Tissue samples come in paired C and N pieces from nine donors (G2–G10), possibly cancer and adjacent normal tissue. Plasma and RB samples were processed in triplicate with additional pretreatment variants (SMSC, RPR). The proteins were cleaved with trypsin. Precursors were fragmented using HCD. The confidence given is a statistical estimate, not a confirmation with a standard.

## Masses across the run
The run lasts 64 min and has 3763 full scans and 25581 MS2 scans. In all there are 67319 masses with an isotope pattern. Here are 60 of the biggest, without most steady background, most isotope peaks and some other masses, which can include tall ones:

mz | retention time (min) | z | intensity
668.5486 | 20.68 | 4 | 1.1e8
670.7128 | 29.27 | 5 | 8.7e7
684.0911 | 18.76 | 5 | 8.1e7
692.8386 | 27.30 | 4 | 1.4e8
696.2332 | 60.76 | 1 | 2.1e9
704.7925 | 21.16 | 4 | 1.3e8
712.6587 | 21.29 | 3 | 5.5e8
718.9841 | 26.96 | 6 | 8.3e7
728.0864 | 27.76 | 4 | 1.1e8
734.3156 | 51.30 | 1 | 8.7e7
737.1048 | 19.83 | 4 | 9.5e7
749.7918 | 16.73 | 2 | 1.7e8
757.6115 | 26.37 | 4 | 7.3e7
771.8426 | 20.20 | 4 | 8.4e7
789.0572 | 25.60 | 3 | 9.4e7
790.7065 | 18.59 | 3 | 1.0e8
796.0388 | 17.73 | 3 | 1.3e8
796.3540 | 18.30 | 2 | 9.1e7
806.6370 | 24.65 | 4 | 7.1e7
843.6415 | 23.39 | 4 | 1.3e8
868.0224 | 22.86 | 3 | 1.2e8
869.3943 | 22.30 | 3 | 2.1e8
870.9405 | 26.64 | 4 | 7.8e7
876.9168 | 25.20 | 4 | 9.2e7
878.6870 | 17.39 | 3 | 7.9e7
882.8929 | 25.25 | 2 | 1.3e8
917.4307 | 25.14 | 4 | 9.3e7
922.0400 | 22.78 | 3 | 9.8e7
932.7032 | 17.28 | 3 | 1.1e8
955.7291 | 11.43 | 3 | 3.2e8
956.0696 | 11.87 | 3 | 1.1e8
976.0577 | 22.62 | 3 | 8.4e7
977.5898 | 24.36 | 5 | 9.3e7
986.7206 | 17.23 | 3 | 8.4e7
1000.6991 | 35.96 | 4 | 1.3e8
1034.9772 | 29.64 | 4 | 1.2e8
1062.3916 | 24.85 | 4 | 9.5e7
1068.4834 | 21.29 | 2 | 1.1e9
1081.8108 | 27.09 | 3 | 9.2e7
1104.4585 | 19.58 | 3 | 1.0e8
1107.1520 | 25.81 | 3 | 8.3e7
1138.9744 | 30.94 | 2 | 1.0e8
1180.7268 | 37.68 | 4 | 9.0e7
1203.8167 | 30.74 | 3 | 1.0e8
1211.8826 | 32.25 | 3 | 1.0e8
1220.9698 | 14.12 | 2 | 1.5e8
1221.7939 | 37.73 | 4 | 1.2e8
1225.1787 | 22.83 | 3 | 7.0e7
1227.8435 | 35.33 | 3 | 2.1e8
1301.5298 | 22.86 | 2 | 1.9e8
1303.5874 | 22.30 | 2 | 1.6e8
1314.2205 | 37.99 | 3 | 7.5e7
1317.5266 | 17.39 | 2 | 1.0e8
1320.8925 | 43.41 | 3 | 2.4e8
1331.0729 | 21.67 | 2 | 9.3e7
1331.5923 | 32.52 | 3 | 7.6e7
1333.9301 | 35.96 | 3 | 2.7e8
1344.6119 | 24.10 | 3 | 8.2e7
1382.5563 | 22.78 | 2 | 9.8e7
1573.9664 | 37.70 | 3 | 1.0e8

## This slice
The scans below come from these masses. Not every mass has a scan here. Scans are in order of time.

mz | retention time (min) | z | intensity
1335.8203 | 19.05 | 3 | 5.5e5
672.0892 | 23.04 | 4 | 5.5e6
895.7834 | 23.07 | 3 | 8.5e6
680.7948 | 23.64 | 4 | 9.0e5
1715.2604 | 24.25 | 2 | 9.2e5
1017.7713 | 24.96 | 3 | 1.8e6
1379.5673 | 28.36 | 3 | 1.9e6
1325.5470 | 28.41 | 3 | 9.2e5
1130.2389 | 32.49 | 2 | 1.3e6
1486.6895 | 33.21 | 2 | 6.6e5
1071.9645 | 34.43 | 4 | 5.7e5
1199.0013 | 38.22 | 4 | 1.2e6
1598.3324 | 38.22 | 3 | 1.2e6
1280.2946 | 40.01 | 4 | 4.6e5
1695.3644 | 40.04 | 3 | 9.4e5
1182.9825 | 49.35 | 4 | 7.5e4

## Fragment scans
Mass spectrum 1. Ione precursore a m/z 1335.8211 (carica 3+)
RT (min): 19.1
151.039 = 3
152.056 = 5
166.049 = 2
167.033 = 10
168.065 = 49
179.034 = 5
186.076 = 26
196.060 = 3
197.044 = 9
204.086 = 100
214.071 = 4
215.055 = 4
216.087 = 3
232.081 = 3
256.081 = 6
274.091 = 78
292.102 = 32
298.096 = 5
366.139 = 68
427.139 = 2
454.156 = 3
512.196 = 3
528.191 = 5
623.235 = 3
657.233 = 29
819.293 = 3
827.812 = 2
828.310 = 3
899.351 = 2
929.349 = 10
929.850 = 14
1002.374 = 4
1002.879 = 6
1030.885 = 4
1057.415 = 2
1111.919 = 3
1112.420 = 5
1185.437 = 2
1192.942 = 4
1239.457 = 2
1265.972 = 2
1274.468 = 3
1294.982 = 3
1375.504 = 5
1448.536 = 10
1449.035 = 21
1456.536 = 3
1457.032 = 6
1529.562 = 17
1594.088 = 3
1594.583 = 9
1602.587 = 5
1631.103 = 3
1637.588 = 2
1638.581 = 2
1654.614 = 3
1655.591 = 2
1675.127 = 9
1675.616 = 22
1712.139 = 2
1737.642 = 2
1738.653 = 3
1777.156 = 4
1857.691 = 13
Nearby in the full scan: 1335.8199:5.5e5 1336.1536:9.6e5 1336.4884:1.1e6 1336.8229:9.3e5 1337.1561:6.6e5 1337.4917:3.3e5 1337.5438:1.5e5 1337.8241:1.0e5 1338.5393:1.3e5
Identified fragments: y5 = 623.235, y7 = 899.351, y9 = 1057.415, b2 = 298.096, b3 = 427.139, b3++ = 214.071, HexNAc-2H2O oxonium = 168.065, HexNAc-H2O oxonium = 186.076, HexNAc oxonium = 204.086, NeuAc-H2O oxonium = 274.091, NeuAc oxonium = 292.102, HexHexNAc oxonium = 366.139, HexHexNAcFuc oxonium = 512.196, Hex2HexNAc oxonium = 528.191, HexHexNAcNeuAc oxonium = 657.233, Y0++ = 827.812, Y1++ = 929.349, Y1+Fuc++ = 1002.374, Y2++ = 1030.885, Y3++ = 1111.919, Y4++ = 1192.942, Y0 = 1654.614, Y1 = 1857.691, Y0++ M+1 = 828.310, Y1++ M+1 = 929.850, Y1+Fuc++ M+1 = 1002.879, Y3++ M+1 = 1112.420
Sequences that fit:
- C[Carbamidomethyl]HEGN[Glycan:HexNAc4Hex5Fuc1NeuAc2]GTFEC[Carbamidomethyl]GAC[Carbamidomethyl]R [strong]

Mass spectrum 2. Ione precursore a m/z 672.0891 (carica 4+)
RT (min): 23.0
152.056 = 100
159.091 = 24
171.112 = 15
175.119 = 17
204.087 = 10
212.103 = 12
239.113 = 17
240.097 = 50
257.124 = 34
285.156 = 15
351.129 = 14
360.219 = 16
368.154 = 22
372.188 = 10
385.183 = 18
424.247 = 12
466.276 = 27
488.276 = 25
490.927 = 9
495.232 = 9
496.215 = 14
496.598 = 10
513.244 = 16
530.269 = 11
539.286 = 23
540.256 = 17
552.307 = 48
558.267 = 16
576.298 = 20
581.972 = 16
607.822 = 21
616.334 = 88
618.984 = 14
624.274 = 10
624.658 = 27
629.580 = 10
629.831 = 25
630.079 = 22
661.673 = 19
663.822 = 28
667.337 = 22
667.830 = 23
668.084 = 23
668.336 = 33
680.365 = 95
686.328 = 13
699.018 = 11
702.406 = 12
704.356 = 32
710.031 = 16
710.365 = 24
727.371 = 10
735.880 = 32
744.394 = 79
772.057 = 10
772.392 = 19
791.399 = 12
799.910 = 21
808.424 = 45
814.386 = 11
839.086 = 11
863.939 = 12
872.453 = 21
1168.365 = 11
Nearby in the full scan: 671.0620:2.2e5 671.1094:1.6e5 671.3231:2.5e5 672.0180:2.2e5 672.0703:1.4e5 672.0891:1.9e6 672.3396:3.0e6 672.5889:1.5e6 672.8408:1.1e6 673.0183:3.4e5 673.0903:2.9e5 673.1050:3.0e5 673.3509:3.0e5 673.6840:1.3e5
Identified fragments: y8++ = 488.276, y9++ = 552.307, y10++ = 616.334, y11++ = 680.365, y12++ = 744.394, y12+++ = 496.598, y13++ = 808.424, y13+++ = 539.286, y14++ = 872.453, y14+++ = 581.972, y15+++ = 624.658, y16+++ = 667.337, y17+++ = 710.031, y18+++ = 772.057, y20+++ = 839.086, b2 = 171.112, b3 = 285.156, b4 = 372.188, b5 = 558.267, b6 = 686.328, b7 = 814.386, y2-H2O = 257.124, y10-NH3++ = 607.822, y12-NH3++ = 735.880, y13-NH3++ = 799.910, y14-NH3++ = 863.939, b5-H2O = 540.256, a5 = 530.269, parent-NH3++++ = 667.830, int QQQ = 385.183, int QQQQ = 513.244, immonium W = 159.091, parent-NH3++++ M+1 = 668.084, parent-NH3++++ M+2 = 668.336, y17+++ M+1 = 710.365, y18+++ M+1 = 772.392
Sequences that fit:
- GLNSWQQQQQQQQQPRPPPRQQ [very strong]

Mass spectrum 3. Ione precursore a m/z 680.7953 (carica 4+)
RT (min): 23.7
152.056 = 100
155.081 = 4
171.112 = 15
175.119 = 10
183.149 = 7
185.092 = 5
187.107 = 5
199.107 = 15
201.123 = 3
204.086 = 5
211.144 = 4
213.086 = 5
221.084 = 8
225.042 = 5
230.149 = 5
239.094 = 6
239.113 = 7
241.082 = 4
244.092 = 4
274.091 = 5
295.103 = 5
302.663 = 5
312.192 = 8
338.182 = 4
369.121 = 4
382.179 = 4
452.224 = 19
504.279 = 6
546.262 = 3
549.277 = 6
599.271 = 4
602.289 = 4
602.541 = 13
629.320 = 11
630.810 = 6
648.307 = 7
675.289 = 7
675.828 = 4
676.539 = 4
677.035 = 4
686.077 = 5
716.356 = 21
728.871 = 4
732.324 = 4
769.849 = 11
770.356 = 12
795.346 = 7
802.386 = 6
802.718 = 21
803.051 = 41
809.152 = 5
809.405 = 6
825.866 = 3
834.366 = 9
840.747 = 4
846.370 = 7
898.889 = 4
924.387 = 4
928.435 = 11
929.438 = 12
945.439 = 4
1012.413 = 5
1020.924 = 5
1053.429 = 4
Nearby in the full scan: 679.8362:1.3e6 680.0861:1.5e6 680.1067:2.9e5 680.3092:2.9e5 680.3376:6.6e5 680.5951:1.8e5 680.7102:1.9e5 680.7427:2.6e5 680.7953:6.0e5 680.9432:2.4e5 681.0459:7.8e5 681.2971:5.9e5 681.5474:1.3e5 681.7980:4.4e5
Identified fragments: y1 = 175.119, y4 = 546.262, y6 = 732.324, y7 = 846.370, y8 = 945.439, y11++ = 648.307, y13++ = 769.849, y14++ = 834.366, y15++ = 898.889, y17++ = 1020.924, b2 = 239.113, b3 = 338.182, b4 = 452.224, b5 = 549.277, b7 = 795.346, b8 = 924.387, b9 = 1053.429, y17-NH3++ = 1012.413, parent-NH3++++ = 676.539, y13++ M+1 = 770.356
Sequences that fit:
- THVNPMDEEENEVNHVNGEQENR [very strong]

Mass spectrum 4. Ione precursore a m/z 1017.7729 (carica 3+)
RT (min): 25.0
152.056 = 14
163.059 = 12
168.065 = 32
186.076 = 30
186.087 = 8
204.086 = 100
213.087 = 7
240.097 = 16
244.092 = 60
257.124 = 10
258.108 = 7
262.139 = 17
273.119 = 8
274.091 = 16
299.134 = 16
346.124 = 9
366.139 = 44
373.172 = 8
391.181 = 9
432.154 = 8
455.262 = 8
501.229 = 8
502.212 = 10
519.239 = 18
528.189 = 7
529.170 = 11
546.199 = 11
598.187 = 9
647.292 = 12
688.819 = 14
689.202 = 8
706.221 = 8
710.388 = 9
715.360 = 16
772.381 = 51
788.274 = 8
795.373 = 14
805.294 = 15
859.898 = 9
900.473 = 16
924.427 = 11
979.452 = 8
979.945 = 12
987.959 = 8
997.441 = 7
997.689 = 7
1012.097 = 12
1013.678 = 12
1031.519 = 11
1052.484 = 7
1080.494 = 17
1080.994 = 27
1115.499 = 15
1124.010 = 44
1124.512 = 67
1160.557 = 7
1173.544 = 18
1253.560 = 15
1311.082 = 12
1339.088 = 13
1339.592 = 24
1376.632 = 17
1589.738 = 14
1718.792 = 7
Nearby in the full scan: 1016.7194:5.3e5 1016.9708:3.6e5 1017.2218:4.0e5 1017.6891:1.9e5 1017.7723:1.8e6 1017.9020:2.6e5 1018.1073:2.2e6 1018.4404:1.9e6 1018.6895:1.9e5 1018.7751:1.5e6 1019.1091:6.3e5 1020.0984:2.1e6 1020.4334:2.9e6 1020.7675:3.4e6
Identified fragments: y2 = 262.139, y3 = 391.181, y4 = 519.239, y6 = 715.360, y7 = 772.381, y8 = 900.473, y9 = 1031.519, y10 = 1160.557, y12 = 1376.632, y12++ = 688.819, y15 = 1589.738, y15++ = 795.373, y16 = 1718.792, y16++ = 859.898, y18++ = 987.959, y20++ = 1080.494, y21++ = 1124.010, y22++ = 1173.544, y23++ = 1253.560, y25++ = 1339.088, b3 = 244.092, b5 = 432.154, b6 = 546.199, b7 = 706.221, b8 = 805.294, y3-H2O = 373.172, y4-H2O = 501.229, y4-NH3 = 502.212, y21-NH3++ = 1115.499, b6-H2O = 528.189, b6-NH3 = 529.170, b7-NH3 = 689.202, b8-NH3 = 788.274, parent-NH3+++ = 1012.097, int GQ = 186.087, int QE-H2O = 240.097, int QQ = 257.124, int QE = 258.108, int SGQ = 273.119, int SEE = 346.124, y20++ M+1 = 1080.994, y21++ M+1 = 1124.512, y25++ M+1 = 1339.592
Sequences that fit:
- AGDMGNC[Carbamidomethyl]VSGQQQEGGVSEEMKGPVQEDK [very strong]

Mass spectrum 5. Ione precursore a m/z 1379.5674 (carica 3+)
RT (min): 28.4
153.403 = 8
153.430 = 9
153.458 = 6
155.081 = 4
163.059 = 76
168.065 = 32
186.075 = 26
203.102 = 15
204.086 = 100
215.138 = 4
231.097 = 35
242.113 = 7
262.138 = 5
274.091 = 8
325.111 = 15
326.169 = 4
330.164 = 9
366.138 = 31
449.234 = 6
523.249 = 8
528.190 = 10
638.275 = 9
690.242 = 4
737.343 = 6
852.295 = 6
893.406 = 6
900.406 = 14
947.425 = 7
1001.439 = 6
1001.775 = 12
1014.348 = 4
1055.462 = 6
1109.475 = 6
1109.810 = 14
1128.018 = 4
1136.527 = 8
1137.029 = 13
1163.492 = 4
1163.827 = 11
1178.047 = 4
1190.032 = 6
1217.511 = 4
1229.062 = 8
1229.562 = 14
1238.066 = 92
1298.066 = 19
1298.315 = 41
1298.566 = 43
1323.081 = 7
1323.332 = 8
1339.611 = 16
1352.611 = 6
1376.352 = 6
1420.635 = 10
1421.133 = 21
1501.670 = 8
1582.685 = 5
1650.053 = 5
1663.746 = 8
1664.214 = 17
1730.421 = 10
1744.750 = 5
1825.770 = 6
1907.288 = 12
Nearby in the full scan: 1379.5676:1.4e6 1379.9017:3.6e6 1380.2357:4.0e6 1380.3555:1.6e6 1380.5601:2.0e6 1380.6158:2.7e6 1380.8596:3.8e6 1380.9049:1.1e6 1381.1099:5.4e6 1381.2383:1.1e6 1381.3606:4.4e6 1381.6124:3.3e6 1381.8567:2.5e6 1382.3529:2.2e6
Identified fragments: y2 = 262.138, y4 = 523.249, y5 = 638.275, y6 = 737.343, y7 = 900.406, a2 = 215.138, HexNAc-2H2O oxonium = 168.065, HexNAc-H2O oxonium = 186.075, HexNAc oxonium = 204.086, HexHexNAc oxonium = 366.138, Hex2HexNAc oxonium = 528.190, Y2+++ = 893.406, Y3+++ = 947.425, Y4+++ = 1001.439, Y5+++ = 1055.462, Y0++ = 1136.527, Y1++ = 1238.066, Y2++ = 1339.611, Y3++ = 1420.635, Y4++ = 1501.670, Y5++ = 1582.685, Y4+++ M+1 = 1001.775, Y0++ M+1 = 1137.029, Y3++ M+1 = 1421.133
Sequences that fit:
- ELEGMAGNKNNTIYVDNFDK, glycosylated (about 1865 Da of glycan, composition uncertain) [strong]

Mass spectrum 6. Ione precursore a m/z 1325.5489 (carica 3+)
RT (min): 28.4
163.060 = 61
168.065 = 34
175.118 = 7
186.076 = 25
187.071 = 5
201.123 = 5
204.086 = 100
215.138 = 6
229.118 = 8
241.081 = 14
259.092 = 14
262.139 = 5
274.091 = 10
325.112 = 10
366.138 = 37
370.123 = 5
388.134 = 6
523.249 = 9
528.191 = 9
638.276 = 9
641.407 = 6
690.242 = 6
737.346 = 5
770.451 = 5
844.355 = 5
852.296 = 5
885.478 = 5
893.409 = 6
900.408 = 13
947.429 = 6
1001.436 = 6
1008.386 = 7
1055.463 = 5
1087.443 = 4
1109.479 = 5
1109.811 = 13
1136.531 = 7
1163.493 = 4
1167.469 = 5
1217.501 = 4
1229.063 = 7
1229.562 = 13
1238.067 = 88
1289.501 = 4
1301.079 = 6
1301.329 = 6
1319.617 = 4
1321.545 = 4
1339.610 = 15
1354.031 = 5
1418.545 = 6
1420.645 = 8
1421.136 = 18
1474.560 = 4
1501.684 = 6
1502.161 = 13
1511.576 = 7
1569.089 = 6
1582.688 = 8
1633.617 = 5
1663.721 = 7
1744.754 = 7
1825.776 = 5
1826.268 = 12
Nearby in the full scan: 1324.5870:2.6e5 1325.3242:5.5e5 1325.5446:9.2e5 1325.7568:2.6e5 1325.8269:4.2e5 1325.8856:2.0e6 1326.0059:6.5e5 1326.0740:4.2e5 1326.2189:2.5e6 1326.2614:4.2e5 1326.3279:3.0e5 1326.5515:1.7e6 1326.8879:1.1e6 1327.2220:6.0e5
Identified fragments: y2 = 262.139, y4 = 523.249, y5 = 638.276, y6 = 737.346, y7 = 900.408, a2 = 215.138, HexNAc-2H2O oxonium = 168.065, HexNAc-H2O oxonium = 186.076, HexNAc oxonium = 204.086, HexHexNAc oxonium = 366.138, Hex2HexNAc oxonium = 528.191, Y2+++ = 893.409, Y3+++ = 947.429, Y4+++ = 1001.436, Y5+++ = 1055.463, Y0++ = 1136.531, Y1++ = 1238.067, Y2++ = 1339.610, Y3++ = 1420.645, Y5++ = 1582.688, int EG = 187.071, Y3++ M+1 = 1421.136
Sequences that fit:
- ELEGMAGNKNNTIYVDNFDK plus an N-glycan near 1703 Da; its composition is open [strong]

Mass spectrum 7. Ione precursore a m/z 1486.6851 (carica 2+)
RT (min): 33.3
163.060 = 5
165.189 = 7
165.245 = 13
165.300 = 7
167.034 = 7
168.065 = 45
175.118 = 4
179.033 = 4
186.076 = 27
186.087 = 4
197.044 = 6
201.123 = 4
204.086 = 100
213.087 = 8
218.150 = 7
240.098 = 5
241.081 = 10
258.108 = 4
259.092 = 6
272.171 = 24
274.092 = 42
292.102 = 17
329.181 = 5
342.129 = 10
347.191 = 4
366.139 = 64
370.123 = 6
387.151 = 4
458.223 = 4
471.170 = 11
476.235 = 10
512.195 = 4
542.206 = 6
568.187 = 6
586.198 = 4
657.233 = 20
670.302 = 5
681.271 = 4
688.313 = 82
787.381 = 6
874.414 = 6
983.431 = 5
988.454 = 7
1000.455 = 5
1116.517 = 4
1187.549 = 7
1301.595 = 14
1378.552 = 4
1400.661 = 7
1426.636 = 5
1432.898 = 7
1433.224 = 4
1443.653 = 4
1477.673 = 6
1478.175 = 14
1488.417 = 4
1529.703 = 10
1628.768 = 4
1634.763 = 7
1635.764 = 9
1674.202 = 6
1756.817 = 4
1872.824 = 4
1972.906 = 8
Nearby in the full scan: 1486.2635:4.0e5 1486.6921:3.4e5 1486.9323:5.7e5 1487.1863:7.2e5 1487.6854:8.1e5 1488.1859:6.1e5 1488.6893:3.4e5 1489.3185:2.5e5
Identified fragments: y2 = 218.150, y3 = 347.191, y4 = 476.235, y6 = 688.313, y7 = 787.381, y8 = 874.414, y9 = 988.454, y10 = 1116.517, y11 = 1187.549, y12 = 1301.595, y13 = 1400.661, y14 = 1529.703, y15 = 1628.768, y16 = 1756.817, y18 = 1972.906, b2 = 258.108, b3 = 387.151, b9 = 1000.455, b13 = 1443.653, y2-NH3 = 201.123, y3-H2O = 329.181, y4-H2O = 458.223, y6-H2O = 670.302, b2-H2O = 240.098, b2-NH3 = 241.081, b3-NH3 = 370.123, b5-NH3 = 586.198, b9-NH3 = 983.431, b13-NH3 = 1426.636, parent-H2O++ = 1477.673, parent-NH3++ = 1478.175, int PDE = 342.129, int PDEE = 471.170, int PDEEA = 542.206
Sequences that fit:
- QEEESLGQVTDQVEVNAQNSVPDEEAK [very strong]

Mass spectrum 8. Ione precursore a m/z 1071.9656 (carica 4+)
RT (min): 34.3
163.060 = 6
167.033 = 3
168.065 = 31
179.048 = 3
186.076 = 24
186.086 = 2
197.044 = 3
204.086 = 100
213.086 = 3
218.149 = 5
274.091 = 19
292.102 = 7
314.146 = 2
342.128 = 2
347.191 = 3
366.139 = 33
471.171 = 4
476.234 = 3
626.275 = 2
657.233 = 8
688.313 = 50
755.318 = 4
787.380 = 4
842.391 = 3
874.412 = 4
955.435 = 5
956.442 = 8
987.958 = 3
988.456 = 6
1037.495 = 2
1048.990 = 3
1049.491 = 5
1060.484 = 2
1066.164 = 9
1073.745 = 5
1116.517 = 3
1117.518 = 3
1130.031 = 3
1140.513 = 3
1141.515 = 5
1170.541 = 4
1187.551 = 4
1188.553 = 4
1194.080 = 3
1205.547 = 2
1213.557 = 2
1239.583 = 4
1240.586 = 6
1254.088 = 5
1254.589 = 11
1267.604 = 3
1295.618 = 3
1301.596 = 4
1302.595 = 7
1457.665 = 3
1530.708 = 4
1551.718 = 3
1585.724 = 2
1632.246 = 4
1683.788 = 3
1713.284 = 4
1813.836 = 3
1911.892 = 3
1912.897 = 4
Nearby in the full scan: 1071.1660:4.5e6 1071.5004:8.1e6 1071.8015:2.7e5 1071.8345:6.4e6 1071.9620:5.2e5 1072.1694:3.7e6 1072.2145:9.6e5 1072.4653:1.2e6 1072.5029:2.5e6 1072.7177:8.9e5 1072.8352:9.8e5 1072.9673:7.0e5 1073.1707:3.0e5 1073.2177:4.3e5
Identified fragments: -
Sequences that fit: no reliable match

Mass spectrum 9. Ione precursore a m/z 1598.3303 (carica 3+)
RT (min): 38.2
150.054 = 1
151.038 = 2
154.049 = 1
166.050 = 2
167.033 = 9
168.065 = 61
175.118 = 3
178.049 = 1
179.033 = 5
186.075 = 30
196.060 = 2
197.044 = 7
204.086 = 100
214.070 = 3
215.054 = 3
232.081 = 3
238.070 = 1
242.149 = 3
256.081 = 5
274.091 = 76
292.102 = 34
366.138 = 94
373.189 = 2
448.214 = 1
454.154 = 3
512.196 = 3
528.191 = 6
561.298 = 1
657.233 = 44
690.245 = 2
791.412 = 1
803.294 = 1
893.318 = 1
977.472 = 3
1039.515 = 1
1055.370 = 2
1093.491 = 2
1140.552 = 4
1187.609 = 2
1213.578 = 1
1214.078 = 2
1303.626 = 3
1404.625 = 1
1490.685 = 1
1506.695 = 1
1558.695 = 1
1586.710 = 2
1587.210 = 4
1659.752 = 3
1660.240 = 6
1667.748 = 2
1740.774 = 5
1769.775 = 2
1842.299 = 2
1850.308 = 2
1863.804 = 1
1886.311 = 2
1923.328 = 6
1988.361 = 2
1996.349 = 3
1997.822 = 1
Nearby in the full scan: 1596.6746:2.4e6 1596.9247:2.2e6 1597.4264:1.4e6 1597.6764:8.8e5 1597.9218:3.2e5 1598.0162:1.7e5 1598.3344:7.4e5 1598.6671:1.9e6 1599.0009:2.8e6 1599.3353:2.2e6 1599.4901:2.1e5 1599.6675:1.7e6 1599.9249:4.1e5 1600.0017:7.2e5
Identified fragments: y1 = 175.118, b2 = 242.149, b3 = 373.189, b7 = 791.412, b9 = 977.472, b11 = 1187.609, HexNAc-2H2O oxonium = 168.065, HexNAc-H2O oxonium = 186.075, HexNAc oxonium = 204.086, NeuAc-H2O oxonium = 274.091, NeuAc oxonium = 292.102, HexHexNAc oxonium = 366.138, HexHexNAcFuc oxonium = 512.196, Hex2HexNAc oxonium = 528.191, HexHexNAcNeuAc oxonium = 657.233, Y1++ = 1140.552, Y1+Fuc++ = 1213.578, Y1+Fuc++ M+1 = 1214.078
Sequences that fit:
- IQMLSFAGEPLPQN[Glycan:HexNAc5Hex6Fuc1NeuAc2]SSMAR [strong]

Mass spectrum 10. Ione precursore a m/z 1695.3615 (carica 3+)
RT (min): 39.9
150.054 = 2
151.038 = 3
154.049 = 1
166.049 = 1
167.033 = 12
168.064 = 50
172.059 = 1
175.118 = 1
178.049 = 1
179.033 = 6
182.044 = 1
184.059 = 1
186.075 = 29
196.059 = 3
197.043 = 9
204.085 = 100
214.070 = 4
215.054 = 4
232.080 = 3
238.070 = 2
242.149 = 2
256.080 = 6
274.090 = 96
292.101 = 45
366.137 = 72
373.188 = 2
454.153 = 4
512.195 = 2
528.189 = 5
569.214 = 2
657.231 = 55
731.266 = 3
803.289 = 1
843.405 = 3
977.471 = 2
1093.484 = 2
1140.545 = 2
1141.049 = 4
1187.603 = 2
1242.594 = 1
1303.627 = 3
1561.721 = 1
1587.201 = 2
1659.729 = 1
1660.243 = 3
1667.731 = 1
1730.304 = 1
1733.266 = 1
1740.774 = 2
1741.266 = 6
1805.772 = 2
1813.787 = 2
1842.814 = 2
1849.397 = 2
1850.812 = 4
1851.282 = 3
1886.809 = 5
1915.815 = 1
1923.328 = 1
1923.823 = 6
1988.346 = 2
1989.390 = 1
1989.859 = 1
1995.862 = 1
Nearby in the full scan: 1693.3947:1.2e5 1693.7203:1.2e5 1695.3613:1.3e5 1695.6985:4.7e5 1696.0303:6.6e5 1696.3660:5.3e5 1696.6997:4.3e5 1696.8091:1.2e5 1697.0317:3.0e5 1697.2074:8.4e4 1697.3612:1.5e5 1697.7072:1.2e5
Identified fragments: -
Sequences that fit: none found

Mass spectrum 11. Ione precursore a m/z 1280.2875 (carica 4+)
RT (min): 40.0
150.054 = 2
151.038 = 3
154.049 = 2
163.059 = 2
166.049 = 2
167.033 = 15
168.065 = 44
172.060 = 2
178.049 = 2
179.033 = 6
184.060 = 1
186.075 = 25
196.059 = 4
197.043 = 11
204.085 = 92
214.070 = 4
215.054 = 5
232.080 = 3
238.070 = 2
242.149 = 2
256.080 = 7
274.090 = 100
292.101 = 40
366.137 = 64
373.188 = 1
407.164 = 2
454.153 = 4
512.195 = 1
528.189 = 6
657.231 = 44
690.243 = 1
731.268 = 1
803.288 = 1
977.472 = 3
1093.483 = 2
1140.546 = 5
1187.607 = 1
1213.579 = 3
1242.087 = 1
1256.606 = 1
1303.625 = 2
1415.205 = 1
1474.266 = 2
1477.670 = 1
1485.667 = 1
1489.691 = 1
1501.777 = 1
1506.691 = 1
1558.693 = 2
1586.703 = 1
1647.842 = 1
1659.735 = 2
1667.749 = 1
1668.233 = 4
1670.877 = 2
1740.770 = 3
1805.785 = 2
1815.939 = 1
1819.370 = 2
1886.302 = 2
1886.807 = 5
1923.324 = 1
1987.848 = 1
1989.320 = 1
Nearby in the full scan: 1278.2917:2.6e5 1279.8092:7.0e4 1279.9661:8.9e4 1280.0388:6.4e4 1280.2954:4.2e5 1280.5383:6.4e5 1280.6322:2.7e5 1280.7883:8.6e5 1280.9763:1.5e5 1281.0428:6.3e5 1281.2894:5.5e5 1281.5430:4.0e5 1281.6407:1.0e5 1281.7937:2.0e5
Identified fragments: b2 = 242.149, b3 = 373.188, b9 = 977.472, b11 = 1187.607, HexNAc-2H2O oxonium = 168.065, HexNAc-H2O oxonium = 186.075, HexNAc oxonium = 204.085, NeuAc-H2O oxonium = 274.090, NeuAc oxonium = 292.101, HexHexNAc oxonium = 366.137, HexHexNAcFuc oxonium = 512.195, Hex2HexNAc oxonium = 528.189, HexHexNAcNeuAc oxonium = 657.231, Y1++ = 1140.546, Y1+Fuc++ = 1213.579, Y2++ = 1242.087
Sequences that fit:
- IQMLSFAGEPLPQNSSMAR carrying about 3041 Da of N-glycan of unsettled composition [strong]

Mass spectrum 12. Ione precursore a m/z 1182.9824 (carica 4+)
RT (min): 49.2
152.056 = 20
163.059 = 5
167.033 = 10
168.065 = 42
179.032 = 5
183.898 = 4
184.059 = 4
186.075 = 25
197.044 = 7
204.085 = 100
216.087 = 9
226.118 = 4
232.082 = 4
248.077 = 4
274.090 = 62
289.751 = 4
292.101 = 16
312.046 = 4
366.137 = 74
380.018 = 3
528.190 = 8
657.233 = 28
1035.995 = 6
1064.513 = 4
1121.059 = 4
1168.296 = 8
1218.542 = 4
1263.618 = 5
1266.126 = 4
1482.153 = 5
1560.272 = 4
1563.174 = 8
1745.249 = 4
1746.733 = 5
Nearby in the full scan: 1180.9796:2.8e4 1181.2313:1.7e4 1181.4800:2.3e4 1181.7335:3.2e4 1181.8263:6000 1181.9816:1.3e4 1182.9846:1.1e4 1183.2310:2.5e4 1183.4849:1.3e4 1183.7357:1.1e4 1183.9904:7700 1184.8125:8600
Identified fragments: -
Sequences that fit: unassigned

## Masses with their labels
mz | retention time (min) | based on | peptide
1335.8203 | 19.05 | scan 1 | C[Carbamidomethyl]HEGN[Glycan:HexNAc4Hex5Fuc1NeuAc2]GTFEC[Carbamidomethyl]GAC[Carbamidomethyl]R
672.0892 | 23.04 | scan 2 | GLNSWQQQQQQQQQPRPPPRQQ
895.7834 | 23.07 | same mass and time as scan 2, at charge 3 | GLNSWQQQQQQQQQPRPPPRQQ
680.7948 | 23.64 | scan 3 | THVNPMDEEENEVNHVNGEQENR
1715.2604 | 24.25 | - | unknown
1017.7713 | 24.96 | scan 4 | AGDMGNC[Carbamidomethyl]VSGQQQEGGVSEEMKGPVQEDK
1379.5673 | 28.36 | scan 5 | ELEGMAGNKNNTIYVDNFDK with an N-glycan of about 1865 Da, composition not settled
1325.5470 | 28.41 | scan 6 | ELEGMAGNKNNTIYVDNFDK with an N-glycan of about 1703 Da, composition not settled
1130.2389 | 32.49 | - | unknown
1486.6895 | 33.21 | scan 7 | QEEESLGQVTDQVEVNAQNSVPDEEAK
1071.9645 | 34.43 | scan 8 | unknown
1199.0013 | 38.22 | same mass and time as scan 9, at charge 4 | IQMLSFAGEPLPQN[Glycan:HexNAc5Hex6Fuc1NeuAc2]SSMAR
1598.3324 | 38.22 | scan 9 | IQMLSFAGEPLPQN[Glycan:HexNAc5Hex6Fuc1NeuAc2]SSMAR
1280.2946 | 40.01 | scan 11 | IQMLSFAGEPLPQNSSMAR with an N-glycan of about 3041 Da, composition not settled
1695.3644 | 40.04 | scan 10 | unknown
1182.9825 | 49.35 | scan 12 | unknown